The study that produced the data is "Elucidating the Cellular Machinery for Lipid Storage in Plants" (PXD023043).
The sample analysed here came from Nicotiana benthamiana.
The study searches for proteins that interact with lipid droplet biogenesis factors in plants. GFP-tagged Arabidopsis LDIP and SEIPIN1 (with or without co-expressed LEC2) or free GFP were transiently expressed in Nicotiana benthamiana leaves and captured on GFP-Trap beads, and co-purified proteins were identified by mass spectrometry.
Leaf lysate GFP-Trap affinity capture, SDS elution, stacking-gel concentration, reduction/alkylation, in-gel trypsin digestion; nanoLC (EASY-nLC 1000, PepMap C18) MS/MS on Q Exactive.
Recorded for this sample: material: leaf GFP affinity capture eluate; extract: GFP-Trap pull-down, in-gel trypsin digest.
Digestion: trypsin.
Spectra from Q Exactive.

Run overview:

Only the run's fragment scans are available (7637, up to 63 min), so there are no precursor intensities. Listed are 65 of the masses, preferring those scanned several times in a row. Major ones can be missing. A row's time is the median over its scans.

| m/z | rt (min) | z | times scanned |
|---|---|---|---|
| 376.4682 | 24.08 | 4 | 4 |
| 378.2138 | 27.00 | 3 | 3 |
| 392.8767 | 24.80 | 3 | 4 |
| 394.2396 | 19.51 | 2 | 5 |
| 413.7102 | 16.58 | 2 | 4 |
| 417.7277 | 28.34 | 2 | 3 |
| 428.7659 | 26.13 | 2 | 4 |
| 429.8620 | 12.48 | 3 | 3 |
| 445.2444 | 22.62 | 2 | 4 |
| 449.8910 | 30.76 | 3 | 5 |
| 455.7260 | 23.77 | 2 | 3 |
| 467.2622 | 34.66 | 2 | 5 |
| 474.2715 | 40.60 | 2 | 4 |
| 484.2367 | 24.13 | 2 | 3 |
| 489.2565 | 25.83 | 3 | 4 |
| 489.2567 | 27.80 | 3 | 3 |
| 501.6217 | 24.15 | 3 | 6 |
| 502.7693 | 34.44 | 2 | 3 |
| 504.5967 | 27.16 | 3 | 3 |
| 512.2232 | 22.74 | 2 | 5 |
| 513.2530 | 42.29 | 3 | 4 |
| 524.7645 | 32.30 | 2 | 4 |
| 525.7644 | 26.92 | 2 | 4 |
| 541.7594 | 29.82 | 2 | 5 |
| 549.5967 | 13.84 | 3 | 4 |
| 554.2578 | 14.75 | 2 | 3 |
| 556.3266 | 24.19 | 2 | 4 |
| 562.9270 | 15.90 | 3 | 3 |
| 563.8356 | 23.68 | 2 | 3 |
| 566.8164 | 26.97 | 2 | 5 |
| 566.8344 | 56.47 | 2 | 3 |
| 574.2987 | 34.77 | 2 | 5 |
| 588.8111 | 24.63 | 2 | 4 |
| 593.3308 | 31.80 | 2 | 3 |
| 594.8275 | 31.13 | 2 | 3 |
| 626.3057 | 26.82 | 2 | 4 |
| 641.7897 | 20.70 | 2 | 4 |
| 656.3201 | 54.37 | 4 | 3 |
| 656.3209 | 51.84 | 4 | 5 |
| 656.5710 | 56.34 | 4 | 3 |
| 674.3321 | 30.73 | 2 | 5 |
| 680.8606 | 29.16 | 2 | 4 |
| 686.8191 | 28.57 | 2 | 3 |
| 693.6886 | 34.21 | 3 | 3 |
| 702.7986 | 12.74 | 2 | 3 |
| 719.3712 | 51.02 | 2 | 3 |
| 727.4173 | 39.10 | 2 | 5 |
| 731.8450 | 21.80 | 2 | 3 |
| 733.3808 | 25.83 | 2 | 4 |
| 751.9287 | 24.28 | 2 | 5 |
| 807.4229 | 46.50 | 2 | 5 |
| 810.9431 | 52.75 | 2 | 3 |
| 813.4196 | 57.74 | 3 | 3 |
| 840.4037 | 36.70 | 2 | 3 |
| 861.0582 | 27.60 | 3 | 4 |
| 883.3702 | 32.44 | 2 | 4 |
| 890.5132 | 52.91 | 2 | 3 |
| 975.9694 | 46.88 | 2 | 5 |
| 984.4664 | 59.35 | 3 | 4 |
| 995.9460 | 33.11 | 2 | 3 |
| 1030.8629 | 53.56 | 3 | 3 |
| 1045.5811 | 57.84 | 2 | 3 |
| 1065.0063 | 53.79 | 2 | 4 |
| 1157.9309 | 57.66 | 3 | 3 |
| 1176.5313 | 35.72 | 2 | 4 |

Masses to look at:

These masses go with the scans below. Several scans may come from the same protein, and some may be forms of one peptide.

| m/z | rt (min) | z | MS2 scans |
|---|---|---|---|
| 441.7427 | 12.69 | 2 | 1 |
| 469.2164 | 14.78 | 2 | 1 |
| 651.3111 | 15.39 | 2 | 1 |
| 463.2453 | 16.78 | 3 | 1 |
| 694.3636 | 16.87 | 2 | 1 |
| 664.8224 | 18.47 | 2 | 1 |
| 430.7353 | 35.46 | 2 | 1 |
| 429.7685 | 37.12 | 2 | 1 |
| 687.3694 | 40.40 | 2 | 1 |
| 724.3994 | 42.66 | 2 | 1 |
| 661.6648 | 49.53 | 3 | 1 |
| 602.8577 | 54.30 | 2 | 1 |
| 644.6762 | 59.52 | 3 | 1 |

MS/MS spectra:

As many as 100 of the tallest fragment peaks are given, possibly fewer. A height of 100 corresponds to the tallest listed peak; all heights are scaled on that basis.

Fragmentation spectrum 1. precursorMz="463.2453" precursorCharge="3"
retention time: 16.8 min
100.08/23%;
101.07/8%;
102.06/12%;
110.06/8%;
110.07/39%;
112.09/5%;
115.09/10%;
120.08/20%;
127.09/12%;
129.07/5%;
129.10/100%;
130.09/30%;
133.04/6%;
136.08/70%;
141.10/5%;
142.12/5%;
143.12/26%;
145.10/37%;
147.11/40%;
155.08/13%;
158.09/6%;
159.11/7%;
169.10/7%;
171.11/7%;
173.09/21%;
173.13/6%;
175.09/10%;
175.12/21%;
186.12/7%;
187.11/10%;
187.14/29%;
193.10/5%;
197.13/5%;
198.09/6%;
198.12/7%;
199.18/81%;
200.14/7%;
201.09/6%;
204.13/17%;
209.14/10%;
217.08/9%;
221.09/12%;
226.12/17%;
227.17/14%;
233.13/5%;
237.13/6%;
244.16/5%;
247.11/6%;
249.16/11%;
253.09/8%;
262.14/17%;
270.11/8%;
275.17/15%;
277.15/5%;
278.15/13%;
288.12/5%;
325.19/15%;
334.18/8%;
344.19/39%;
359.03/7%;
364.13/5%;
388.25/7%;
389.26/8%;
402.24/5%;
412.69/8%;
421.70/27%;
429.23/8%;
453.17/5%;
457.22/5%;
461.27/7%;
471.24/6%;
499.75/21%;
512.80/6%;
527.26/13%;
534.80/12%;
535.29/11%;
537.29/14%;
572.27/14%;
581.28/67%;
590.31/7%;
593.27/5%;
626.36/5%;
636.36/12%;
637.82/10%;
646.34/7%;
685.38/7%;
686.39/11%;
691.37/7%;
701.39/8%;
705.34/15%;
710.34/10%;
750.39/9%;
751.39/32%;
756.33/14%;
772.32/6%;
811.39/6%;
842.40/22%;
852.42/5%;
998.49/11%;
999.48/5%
Peptide call: IIYGVHDEAKDK (confidence 99%)
From: Proteasome subunit alpha type (LOC104222985, A0A1U7WEH6, Nicotiana sylvestris)
Annotation: y1-H2O = 129.10, a2 = 199.18, imm. Y = 136.08, y10²⁺ = 581.28, y1 = 147.11, imm. H = 110.07, y1-NH3 = 130.09, y7²⁺ = 421.70, y7 = 842.40, b9²⁺ = 499.75, y2 = 262.14, y6 = 705.34, b2 = 227.17, imm. E = 102.06, b9 = 998.49, y11²⁺ = 637.82, y3-NH3²⁺ = 187.11, y7-H2O²⁺ = 412.69, internal IYG = 334.18, y4 = 461.27, y5 = 590.31, y8²⁺ = 471.24, internal YGVH = 457.22, internal HDEA = 453.17

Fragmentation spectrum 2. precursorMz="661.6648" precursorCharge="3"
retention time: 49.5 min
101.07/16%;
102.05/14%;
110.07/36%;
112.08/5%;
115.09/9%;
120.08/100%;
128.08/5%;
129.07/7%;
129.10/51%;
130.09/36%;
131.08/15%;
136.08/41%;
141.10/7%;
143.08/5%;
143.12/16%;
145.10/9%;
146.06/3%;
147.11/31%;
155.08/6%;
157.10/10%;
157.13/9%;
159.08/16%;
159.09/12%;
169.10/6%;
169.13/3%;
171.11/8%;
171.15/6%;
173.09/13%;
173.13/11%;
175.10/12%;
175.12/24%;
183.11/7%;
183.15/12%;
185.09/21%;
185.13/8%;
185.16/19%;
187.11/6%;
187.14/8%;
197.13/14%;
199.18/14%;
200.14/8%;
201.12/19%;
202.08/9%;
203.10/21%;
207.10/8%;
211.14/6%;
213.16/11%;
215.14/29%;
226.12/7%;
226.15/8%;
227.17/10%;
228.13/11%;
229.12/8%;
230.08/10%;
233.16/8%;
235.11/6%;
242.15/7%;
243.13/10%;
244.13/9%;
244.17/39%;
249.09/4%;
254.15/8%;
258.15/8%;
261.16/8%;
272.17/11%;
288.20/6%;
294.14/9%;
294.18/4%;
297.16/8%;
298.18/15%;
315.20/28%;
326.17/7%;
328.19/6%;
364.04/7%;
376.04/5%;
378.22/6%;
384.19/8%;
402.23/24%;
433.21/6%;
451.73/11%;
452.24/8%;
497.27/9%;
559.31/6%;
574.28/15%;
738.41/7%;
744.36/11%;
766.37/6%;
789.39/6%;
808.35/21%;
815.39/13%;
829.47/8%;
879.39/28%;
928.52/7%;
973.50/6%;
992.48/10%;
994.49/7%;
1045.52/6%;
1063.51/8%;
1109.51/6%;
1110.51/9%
Peptide call: no reliable match

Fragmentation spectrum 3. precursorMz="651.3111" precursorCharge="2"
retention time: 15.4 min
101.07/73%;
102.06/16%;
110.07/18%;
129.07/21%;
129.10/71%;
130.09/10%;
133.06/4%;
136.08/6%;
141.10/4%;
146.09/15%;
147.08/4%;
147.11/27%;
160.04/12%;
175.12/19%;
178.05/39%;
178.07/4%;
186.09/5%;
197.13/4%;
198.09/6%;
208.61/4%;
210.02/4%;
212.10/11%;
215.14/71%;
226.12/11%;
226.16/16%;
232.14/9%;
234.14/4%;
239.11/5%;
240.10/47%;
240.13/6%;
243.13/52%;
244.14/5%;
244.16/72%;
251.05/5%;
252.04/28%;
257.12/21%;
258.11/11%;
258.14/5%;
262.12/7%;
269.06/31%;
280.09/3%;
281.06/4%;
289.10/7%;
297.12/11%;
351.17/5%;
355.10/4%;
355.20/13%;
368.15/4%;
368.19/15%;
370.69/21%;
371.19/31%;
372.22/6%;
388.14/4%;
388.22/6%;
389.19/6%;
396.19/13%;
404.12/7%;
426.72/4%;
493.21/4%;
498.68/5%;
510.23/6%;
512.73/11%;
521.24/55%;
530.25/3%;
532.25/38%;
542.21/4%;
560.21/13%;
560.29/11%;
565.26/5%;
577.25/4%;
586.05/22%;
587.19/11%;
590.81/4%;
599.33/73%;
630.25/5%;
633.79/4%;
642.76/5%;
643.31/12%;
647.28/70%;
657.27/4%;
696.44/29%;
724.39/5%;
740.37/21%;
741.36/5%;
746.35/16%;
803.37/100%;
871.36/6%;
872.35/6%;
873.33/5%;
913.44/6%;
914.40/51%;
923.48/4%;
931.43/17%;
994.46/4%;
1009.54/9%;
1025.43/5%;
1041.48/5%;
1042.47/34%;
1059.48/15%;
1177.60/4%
Peptide call: LEQQGVDC[Carbamidomethyl]QPK (confidence 99%)
From: phosphoribosylaminoimidazole carboxylase (LOC104210402, A0A1U7UXY1, Nicotiana sylvestris)
Annotation: y7 = 803.37, imm. Q = 101.07, y2 = 244.16, a2 = 215.14, y1-H2O = 129.10, y5 = 647.28, y9-H2O²⁺ = 521.24, b2 = 243.13, y8-NH3 = 914.40, internal EQ-H2O = 240.10, y4 = 532.25, y9-NH3 = 1042.47, b3 = 371.19, y1 = 147.11, internal QQ = 257.12, y8 = 931.43, imm. E = 102.06, y6 = 746.35, y2-H2O = 226.16, y9 = 1059.48, y3-NH3 = 355.20, internal QP = 226.12, internal EQ = 258.11, y1-NH3 = 130.09, internal C[Carbamidomethyl]Q = 289.10, internal DC[Carbamidomethyl]Q = 404.12, y3 = 372.22, internal QG = 186.09, y9-H2O = 1041.48, y5-NH3 = 630.25, y9²⁺ = 530.25

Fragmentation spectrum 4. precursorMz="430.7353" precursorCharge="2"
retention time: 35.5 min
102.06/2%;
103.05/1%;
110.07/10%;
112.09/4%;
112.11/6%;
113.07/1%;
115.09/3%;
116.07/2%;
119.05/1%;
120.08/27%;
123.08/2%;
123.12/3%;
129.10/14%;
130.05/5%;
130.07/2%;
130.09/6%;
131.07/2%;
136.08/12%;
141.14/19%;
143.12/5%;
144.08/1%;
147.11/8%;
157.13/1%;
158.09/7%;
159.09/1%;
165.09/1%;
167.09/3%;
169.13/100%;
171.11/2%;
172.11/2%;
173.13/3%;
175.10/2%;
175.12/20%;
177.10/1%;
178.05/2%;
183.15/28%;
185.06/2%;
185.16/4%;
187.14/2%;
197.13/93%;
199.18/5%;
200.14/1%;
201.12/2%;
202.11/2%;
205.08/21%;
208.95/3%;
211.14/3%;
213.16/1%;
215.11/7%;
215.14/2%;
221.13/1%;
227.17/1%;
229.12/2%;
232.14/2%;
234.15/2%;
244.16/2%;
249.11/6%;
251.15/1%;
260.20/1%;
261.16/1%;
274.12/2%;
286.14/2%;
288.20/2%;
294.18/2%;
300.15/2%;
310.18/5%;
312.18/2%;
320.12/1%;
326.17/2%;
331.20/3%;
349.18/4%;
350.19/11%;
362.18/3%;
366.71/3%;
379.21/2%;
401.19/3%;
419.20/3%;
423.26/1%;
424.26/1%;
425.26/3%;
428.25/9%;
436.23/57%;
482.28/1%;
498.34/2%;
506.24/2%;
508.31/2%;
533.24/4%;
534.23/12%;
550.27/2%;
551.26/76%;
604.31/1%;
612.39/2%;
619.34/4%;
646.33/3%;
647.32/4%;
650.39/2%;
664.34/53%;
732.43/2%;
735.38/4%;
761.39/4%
Peptide call: VPEVFNR (confidence 30%)
From: MACPF domain-containing protein At4g24290-like (LOC107831910, A0AC58SK02, Nicotiana tabacum), if the peptide is right
Annotation: a2 = 169.13, b2 = 197.13, y3 = 436.23, y5 = 664.34, imm. F = 120.08, y1 = 175.12, y1-NH3 = 158.09, imm. R-NH3 = 112.09, y5-NH3 = 647.32, y6 = 761.39, y5-H2O = 646.33, y3-NH3 = 419.20, imm. E = 102.06, internal EV-CO = 201.12, internal EV = 229.12, b3 = 326.17

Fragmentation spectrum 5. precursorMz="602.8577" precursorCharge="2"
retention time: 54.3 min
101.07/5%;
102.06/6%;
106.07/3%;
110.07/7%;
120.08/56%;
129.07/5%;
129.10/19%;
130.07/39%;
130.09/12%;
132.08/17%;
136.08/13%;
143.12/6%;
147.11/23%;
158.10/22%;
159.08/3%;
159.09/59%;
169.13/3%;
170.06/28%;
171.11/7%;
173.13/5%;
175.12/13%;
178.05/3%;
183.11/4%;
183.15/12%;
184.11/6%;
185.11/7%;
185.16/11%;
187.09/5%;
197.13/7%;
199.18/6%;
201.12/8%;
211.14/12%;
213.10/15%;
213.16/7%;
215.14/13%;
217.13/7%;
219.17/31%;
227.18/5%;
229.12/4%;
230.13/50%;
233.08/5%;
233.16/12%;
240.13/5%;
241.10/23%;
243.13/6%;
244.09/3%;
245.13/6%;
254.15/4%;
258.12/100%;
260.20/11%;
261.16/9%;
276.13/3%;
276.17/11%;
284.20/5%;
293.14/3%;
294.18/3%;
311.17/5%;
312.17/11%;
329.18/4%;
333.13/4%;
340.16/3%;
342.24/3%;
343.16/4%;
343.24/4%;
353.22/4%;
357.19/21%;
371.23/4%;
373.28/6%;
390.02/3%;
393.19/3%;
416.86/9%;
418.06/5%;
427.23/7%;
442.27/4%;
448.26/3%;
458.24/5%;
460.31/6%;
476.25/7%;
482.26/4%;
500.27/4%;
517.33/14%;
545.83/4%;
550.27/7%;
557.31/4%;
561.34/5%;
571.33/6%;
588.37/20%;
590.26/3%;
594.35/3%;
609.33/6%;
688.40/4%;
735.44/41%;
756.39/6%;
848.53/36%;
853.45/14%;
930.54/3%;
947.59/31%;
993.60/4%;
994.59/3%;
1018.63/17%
Peptide call: WAVLFAGSLLK (confidence 99%)
From: Uncharacterized protein LOC104233475 (LOC104233475, A0A1U7X662, Nicotiana sylvestris)
Annotation: b2 = 258.12, imm. W = 159.09, imm. F = 120.08, a2 = 230.13, y7 = 735.44, y8 = 848.53, y9 = 947.59, y1 = 147.11, b3 = 357.19, y6 = 588.37, y1-H2O = 129.10, y10 = 1018.63, y5 = 517.33, y1-NH3 = 130.09, internal LF-CO = 233.16, y2 = 260.20, internal VL-CO = 185.16, internal LF = 261.16, internal SL = 201.12, internal VL = 213.16, internal AV = 171.11, y3 = 373.28, internal AV-CO = 143.12, y4 = 460.31, internal LL-CO = 199.18, internal AG = 129.07, internal AG-CO = 101.07, internal SL-CO = 173.13, internal AVL = 284.20, internal LL = 227.18, internal SL-H2O = 183.11, internal AGSL = 329.18, internal GSLL = 371.23, internal FAG = 276.13, p-NH3²⁺ = 594.35

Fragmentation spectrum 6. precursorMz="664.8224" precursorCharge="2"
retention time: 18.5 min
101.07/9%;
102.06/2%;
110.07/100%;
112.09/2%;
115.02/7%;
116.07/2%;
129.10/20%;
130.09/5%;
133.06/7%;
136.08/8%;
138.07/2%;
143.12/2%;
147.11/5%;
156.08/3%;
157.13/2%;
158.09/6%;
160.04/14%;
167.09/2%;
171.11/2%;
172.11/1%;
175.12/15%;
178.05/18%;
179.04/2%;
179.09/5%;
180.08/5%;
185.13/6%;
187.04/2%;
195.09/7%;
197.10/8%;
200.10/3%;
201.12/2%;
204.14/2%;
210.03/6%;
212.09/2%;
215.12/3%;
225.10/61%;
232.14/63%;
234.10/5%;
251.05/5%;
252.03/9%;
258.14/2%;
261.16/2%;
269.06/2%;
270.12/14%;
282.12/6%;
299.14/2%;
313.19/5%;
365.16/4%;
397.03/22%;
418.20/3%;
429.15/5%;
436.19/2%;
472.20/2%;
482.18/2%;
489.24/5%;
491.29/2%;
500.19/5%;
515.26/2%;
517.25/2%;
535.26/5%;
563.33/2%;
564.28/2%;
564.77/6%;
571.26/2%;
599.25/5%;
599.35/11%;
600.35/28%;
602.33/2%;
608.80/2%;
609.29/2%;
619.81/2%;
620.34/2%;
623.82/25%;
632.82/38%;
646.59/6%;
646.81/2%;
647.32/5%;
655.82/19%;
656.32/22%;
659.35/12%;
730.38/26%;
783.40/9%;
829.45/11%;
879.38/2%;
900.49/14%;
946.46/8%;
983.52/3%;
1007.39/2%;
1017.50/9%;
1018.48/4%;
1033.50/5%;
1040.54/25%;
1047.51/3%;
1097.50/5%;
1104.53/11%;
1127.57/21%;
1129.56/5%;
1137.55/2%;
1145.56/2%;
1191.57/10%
Peptide call: HSGM[Oxidation]AVAGLAADGR (confidence 99%)
From: Proteasome subunit alpha type (LOC104222985, A0A1U7WEH6, Nicotiana sylvestris)
Annotation: imm. H = 110.07, y2 = 232.14, b2 = 225.10, p-CH4SO²⁺ = 632.82, y8 = 730.38, y12-CH4SO = 1040.54, p-H2O²⁺ iso1 = 656.32, p-H2O²⁺ = 655.82, y1 = 175.12, y10 = 900.49, y7 = 659.35, y9 = 829.45, y12 = 1104.53, y13 = 1191.57, a2 = 197.10, internal LA = 185.13, y1-NH3 = 158.09, b3 = 282.12, b12 = 1097.50, y5 = 489.24, internal AGLA = 313.19, b5 = 500.19, b4 = 429.15, b6 = 599.25, b6-CH4SO = 535.26, b12-CH4SO = 1033.50, b4-CH4SO = 365.16, y2-NH3 = 215.12, y11-CH4SO = 983.52, y4 = 418.20, b5-CH4SO = 436.19, y6 = 602.33, internal AV = 171.11, internal LA-CO = 157.13, internal AV-CO = 143.12, imm. R-NH3 = 112.09, y11-H2O²⁺ = 515.26, b5-H2O = 482.18

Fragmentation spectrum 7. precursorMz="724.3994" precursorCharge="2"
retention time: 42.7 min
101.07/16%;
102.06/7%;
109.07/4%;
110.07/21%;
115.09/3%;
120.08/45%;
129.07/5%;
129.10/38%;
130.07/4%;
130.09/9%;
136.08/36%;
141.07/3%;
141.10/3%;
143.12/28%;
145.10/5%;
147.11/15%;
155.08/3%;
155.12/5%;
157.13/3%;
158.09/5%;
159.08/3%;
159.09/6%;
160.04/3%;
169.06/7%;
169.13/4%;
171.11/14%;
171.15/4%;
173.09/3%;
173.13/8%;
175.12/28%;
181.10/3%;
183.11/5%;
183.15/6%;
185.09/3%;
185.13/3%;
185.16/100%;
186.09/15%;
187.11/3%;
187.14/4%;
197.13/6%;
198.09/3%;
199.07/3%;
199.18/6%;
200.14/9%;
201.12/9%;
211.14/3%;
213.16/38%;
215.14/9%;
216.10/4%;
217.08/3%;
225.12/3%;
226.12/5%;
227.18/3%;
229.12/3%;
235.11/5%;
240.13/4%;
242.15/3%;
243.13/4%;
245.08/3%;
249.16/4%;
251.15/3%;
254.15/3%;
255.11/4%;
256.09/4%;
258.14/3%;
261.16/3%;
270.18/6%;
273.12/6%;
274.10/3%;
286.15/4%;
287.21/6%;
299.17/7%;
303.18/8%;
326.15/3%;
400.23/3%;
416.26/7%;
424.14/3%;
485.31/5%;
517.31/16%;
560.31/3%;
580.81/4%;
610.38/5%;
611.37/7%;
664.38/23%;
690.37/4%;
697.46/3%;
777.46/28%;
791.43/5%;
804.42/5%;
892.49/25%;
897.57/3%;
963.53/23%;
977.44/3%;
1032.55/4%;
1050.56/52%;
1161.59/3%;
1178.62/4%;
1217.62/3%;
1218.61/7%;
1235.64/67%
Peptide call: VIGQSADLFTLQR (confidence 99%)
From: Uncharacterized protein LOC104233475 (LOC104233475, A0A1U7X662, Nicotiana sylvestris)
Annotation: a2 = 185.16, y11 = 1235.64, y9 = 1050.56, imm. F = 120.08, b2 = 213.16, y6 = 777.46, internal IG-CO = 143.12, y1 = 175.12, y7 = 892.49, y8 = 963.53, y5 = 664.38, y4 = 517.31, imm. Q = 101.07, internal GQ = 186.09, internal IG = 171.11, internal DL-CO = 201.12, internal TL = 215.14, y2 = 303.18, y11-NH3 = 1218.61, internal IGQ = 299.17, y3 = 416.26, internal TL-H2O = 197.13, b3 = 270.18, internal GQS = 273.12, y1-NH3 = 158.09, internal TL-CO = 187.14, y10 = 1178.62, internal GQS-H2O = 255.11, y10-H2O²⁺ = 580.81, internal SAD-H2O = 256.09, internal QS = 216.10, y2-NH3 = 286.15, internal QS-H2O = 198.09, internal SA = 159.08, internal DL = 229.12, internal SA-H2O = 141.07, y10-NH3 = 1161.59, internal SAD = 274.10, internal LQ = 242.15, internal LF = 261.16

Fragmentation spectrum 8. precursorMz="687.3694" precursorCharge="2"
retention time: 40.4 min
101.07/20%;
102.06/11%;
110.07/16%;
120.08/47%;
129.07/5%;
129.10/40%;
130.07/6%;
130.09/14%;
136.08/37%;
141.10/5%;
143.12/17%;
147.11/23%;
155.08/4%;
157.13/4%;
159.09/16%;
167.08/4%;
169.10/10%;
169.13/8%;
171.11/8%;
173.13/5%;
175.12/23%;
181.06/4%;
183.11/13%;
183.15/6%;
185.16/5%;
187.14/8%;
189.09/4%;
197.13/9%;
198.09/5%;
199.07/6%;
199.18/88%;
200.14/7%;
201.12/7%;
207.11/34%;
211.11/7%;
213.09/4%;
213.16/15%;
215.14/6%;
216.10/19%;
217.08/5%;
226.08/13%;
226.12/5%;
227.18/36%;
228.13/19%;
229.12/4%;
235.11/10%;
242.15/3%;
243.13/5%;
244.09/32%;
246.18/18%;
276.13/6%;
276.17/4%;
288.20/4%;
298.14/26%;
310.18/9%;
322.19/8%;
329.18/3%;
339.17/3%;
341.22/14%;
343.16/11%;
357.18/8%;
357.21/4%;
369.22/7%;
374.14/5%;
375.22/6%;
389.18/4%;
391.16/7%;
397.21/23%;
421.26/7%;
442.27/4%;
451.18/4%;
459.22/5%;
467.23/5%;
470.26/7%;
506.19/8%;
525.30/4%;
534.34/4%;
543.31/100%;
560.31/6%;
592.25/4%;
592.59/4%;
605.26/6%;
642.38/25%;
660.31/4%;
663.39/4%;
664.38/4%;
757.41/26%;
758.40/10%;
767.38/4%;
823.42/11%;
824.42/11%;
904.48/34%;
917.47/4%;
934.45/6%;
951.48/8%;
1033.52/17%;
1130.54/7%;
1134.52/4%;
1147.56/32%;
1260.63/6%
Peptide call: ILNEFDVPAEVK (confidence 99%)
From: phosphoribosylaminoimidazole carboxylase (LOC104210402, A0A1U7UXY1, Nicotiana sylvestris)
Annotation: y5 = 543.31, a2 = 199.18, imm. F = 120.08, y1-H2O = 129.10, b2 = 227.18, y8 = 904.48, internal NE = 244.09, y10 = 1147.56, y7 = 757.41, internal PAE = 298.14, y6 = 642.38, y1 = 147.11, internal VPAE = 397.21, internal NE-CO = 216.10, internal LN = 228.13, y2 = 246.18, y9 = 1033.52, b3 = 341.22, y1-NH3 = 130.09, internal NE-H2O = 226.08, imm. E = 102.06, internal PA = 169.10, internal VP = 197.13, internal LNE = 357.18, internal VP-CO = 169.13, internal NEFD = 506.19, internal EV-CO = 201.12, b4 = 470.26, internal EV-H2O = 211.11, internal NEF = 391.16, internal LN-CO = 200.14, y10-NH3 = 1130.54, y3 = 375.22, internal FDVP = 459.22, internal PA-CO = 141.10, y3-H2O = 357.21, internal EV = 229.12, y5-H2O = 525.30, a4 = 442.27, internal LNE-H2O = 339.17

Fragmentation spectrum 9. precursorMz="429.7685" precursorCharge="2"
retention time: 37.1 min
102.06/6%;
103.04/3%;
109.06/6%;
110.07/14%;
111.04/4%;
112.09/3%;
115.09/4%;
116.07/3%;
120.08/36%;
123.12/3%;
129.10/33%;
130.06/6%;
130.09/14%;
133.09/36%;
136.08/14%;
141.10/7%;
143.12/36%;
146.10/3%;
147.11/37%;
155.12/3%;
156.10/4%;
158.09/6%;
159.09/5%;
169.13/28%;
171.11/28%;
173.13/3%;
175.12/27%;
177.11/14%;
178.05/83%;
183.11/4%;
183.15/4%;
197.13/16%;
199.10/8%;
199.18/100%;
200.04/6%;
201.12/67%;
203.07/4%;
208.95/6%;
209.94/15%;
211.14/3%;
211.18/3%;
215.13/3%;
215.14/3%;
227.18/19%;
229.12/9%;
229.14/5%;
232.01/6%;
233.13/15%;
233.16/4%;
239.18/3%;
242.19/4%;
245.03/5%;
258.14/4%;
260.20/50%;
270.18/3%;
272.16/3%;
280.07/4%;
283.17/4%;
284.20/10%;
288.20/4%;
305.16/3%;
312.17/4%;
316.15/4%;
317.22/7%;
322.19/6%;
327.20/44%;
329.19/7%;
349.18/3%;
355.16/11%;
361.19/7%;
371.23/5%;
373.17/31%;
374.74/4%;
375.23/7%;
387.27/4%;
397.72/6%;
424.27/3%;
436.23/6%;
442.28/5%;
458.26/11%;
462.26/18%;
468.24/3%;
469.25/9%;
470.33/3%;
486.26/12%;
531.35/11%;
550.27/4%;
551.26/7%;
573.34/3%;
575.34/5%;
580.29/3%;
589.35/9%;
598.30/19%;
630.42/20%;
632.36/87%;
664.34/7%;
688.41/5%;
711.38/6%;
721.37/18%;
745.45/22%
Peptide call: LLGISDIK (confidence 99%)
From: phosphoribosylaminoimidazole carboxylase (LOC104210402, A0A1U7UXY1, Nicotiana sylvestris)
Annotation: a2 = 199.18, y6 = 632.36, y2 = 260.20, y1 = 147.11, y1-H2O = 129.10, internal GISD = 373.17, y7 = 745.45, b2 = 227.18, y4 = 462.26, y1-NH3 = 130.09, b3 = 284.20, y3 = 375.23, y5 = 575.34, internal LGIS = 371.23, y2-H2O = 242.19, internal ISD = 316.15, internal GIS = 258.14

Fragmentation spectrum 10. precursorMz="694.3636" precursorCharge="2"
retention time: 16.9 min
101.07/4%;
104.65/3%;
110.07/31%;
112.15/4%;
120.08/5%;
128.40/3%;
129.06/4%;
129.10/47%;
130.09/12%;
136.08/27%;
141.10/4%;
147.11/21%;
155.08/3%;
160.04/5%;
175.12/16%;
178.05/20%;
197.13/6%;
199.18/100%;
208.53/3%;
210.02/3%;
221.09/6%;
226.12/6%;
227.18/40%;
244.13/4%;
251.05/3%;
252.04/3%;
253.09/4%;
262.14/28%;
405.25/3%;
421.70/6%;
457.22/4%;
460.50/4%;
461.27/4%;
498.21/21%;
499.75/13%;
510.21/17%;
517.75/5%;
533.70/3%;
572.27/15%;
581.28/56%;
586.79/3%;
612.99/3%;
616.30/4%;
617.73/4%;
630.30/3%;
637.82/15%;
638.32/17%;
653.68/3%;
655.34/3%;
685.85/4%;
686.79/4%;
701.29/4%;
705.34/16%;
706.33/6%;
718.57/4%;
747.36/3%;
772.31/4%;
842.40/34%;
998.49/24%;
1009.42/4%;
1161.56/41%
Same neutral mass as scan 1, in a different charge state and at about the same time. Shared peaks include that scan's y1, y2, y4, y6, y7, y7²⁺, y10²⁺ and y11²⁺.
Peptide call: IIYGVHDEAKDK (confidence 99%)
From: Proteasome subunit alpha type (LOC104222985, A0A1U7WEH6, Nicotiana sylvestris)
Annotation: a2 = 199.18, y10²⁺ = 581.28, y1-H2O = 129.10, y10 = 1161.56, b2 = 227.18, y7 = 842.40, imm. H = 110.07, y2 = 262.14, imm. Y = 136.08, b9 = 998.49, y1 = 147.11, y11²⁺ iso1 = 638.32, y6 = 705.34, y10-H2O²⁺ = 572.27, y11²⁺ = 637.82, b9²⁺ = 499.75, y1-NH3 = 130.09, y7²⁺ = 421.70, internal YG = 221.09, y4 = 461.27, y2-H2O = 244.13, internal HD = 253.09, p-NH3²⁺ = 685.85, internal YGVH = 457.22

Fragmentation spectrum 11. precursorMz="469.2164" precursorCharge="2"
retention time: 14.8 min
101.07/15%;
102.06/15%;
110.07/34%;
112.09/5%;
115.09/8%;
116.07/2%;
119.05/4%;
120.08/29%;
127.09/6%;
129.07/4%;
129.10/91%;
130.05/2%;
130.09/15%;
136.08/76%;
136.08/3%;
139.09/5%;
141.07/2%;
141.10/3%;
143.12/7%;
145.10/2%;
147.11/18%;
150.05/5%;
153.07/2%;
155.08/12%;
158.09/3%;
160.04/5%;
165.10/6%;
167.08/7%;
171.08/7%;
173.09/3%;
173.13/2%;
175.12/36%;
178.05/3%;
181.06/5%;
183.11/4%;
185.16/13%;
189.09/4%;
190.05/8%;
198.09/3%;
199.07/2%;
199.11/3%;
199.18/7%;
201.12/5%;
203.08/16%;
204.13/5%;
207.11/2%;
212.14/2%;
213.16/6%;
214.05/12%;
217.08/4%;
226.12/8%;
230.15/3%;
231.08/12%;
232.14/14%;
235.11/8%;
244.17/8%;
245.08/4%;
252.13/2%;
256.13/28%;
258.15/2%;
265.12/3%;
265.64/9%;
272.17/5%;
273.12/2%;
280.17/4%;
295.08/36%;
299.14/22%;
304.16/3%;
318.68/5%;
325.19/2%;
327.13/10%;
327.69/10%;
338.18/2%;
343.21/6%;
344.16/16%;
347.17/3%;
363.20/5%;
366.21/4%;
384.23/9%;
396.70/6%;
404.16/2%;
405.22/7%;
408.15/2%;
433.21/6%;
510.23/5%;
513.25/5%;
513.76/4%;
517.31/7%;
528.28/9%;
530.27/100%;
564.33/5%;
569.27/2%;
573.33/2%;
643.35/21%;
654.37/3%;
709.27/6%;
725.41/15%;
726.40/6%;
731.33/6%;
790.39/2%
Peptide call: M[Oxidation]M[Oxidation]LPGSNR (confidence 98%)
From: Proteasome subunit alpha type (LOC104222985, A0A1U7WEH6, Nicotiana sylvestris)
Annotation: y5 = 530.27, y1 = 175.12, b2 = 295.08, y6 = 643.35, b3-CH4SO = 344.16, b2-CH4SO = 231.08, y5²⁺ = 265.64, y4 = 433.21, y5-NH3 = 513.25, imm. R-NH3 = 112.09, y1-NH3 = 158.09, y7 = 790.39

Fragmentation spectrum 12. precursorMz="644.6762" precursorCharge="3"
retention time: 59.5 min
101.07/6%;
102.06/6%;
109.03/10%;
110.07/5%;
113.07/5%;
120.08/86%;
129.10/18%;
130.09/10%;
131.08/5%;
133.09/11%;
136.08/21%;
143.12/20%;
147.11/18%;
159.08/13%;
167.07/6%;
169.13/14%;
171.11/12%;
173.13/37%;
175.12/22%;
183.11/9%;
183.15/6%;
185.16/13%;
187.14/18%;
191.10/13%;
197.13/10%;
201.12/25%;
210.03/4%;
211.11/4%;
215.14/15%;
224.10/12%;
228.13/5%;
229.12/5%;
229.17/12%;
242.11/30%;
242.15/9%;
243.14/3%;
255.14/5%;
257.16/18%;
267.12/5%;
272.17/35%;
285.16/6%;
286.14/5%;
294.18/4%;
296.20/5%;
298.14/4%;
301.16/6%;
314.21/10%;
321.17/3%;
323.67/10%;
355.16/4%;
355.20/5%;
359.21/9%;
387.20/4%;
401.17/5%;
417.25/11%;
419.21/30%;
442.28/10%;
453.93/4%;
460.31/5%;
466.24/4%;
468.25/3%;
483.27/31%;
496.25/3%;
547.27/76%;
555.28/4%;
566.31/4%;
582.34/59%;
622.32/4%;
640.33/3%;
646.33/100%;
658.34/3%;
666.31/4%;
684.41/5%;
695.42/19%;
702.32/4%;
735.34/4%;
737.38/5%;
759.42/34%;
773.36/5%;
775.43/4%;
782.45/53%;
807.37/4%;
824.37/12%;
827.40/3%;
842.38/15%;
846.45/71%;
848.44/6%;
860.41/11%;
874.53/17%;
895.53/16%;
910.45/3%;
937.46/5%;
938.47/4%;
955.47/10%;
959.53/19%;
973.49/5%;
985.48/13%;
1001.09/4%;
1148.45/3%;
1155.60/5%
Peptide call: ASTLDGLDSLLSIVQM[Oxidation]PR (confidence 99%)
From: phosphoribosylaminoimidazole carboxylase (LOC104210402, A0A1U7UXY1, Nicotiana sylvestris)
Annotation: y5 = 646.33, y4 = 547.27, y7 = 846.45, y5-CH4SO = 582.34, y7-CH4SO = 782.45, y2 = 272.17, y6 = 759.42, y4-CH4SO = 483.27, b3-H2O = 242.11, y3 = 419.21, y1 = 175.12, y8 = 959.53, y6-CH4SO = 695.42, y8-CH4SO = 895.53, b9-H2O = 842.38, b2 = 159.08, internal SLL = 314.21, y5²⁺ = 323.67, b10-H2O = 955.47, imm. Q = 101.07, b8 = 773.36, b4-H2O = 355.20, b10 = 973.49, a2 = 131.08, internal LDG = 286.14, internal SLL-H2O = 296.20, y2-NH3 = 255.14, internal DGLD = 401.17, b12-H2O = 1155.60, b7-H2O = 640.33, b7 = 658.34

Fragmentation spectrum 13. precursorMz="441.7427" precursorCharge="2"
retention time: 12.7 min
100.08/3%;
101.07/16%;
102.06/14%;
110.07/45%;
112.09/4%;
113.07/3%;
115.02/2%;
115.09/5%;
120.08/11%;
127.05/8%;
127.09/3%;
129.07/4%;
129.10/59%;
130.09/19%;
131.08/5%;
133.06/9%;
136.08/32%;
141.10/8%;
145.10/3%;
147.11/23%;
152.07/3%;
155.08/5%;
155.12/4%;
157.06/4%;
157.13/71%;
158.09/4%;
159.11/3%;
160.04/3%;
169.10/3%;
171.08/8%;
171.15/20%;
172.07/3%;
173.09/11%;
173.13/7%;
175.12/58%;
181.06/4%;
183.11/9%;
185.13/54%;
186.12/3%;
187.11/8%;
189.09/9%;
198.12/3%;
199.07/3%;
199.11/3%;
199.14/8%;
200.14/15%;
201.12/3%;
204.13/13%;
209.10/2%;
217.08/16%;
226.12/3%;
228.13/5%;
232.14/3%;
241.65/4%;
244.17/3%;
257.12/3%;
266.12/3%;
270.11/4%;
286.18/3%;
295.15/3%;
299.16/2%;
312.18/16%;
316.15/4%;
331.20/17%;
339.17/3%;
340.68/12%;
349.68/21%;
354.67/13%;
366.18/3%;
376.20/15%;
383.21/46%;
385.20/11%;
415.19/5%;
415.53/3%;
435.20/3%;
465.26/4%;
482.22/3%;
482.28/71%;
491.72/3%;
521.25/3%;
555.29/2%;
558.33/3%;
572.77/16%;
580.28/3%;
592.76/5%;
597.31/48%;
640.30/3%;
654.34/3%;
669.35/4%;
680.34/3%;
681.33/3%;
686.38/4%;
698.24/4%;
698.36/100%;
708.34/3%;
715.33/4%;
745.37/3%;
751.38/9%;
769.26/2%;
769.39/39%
Peptide call: LATDVAHR (confidence 99%)
From: phosphoribosylaminoimidazole carboxylase (LOC104210402, A0A1U7UXY1, Nicotiana sylvestris)
Annotation: y6 = 698.36, a2 = 157.13, y4 = 482.28, y1 = 175.12, b2 = 185.13, y5 = 597.31, y3 = 383.21, imm. H = 110.07, y7 = 769.39, y6²⁺ = 349.68, internal TD = 217.08, y2 = 312.18, y7-H2O²⁺ = 376.20, y6-H2O²⁺ = 340.68, y7²⁺ = 385.20, internal AT = 173.09, internal TD-CO = 189.09, y7-H2O = 751.38, internal AT-H2O = 155.08, y1-NH3 = 158.09, y4²⁺ = 241.65, y4-NH3 = 465.26, internal TDV = 316.15, imm. R-NH3 = 112.09, internal AT-CO = 145.10, y2-NH3 = 295.15, y6-NH3 = 681.33, internal TD-H2O = 199.07, y5-NH3 = 580.28, y3-NH3 = 366.18, y6-H2O = 680.34, internal AH = 209.10, y5²⁺ = 299.16

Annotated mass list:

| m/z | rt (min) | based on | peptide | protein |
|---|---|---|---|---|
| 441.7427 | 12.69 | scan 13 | LATDVAHR | phosphoribosylaminoimidazole carboxylase (A0A1U7UXY1) |
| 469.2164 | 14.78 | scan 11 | M[Oxidation]M[Oxidation]LPGSNR | Proteasome subunit alpha type (A0A1U7WEH6) |
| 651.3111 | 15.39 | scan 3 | LEQQGVDC[Carbamidomethyl]QPK | phosphoribosylaminoimidazole carboxylase (A0A1U7UXY1) |
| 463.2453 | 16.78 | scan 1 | IIYGVHDEAKDK | Proteasome subunit alpha type (A0A1U7WEH6) |
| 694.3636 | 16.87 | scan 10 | IIYGVHDEAKDK | Proteasome subunit alpha type (A0A1U7WEH6) |
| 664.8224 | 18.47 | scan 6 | HSGM[Oxidation]AVAGLAADGR | Proteasome subunit alpha type (A0A1U7WEH6) |
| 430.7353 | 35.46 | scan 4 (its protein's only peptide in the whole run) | VPEVFNR (only a guess) | MACPF domain-containing protein At4g24290-like (A0AC58SK02), if the peptide is right (rests on one peptide) |
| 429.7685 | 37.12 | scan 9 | LLGISDIK | phosphoribosylaminoimidazole carboxylase (A0A1U7UXY1) |
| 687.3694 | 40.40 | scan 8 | ILNEFDVPAEVK | phosphoribosylaminoimidazole carboxylase (A0A1U7UXY1) |
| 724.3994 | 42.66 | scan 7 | VIGQSADLFTLQR | Uncharacterized protein LOC104233475 (A0A1U7X662) |
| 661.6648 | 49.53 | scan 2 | unassigned | - |
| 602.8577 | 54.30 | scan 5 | WAVLFAGSLLK | Uncharacterized protein LOC104233475 (A0A1U7X662) |
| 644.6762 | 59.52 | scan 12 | ASTLDGLDSLLSIVQM[Oxidation]PR | phosphoribosylaminoimidazole carboxylase (A0A1U7UXY1) |

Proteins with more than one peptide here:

- Scans 1, 6, 10 and 11: 3 peptides of Proteasome subunit alpha type (LOC104222985, A0A1U7WEH6, Nicotiana sylvestris). These scans cover residues 58-65, 73-86 and 196-207 of its 249 residues.
- Scans 3, 8, 9, 12 and 13: 5 peptides of phosphoribosylaminoimidazole carboxylase (LOC104210402, A0A1U7UXY1, Nicotiana sylvestris). These scans cover residues 161-171, 310-317, 489-500, 555-572 and 594-601 of its 635 residues.
- Scans 5 and 7: 2 peptides of Uncharacterized protein LOC104233475 (LOC104233475, A0A1U7X662, Nicotiana sylvestris). These scans cover residues 261-273 and 293-303 of its 333 residues.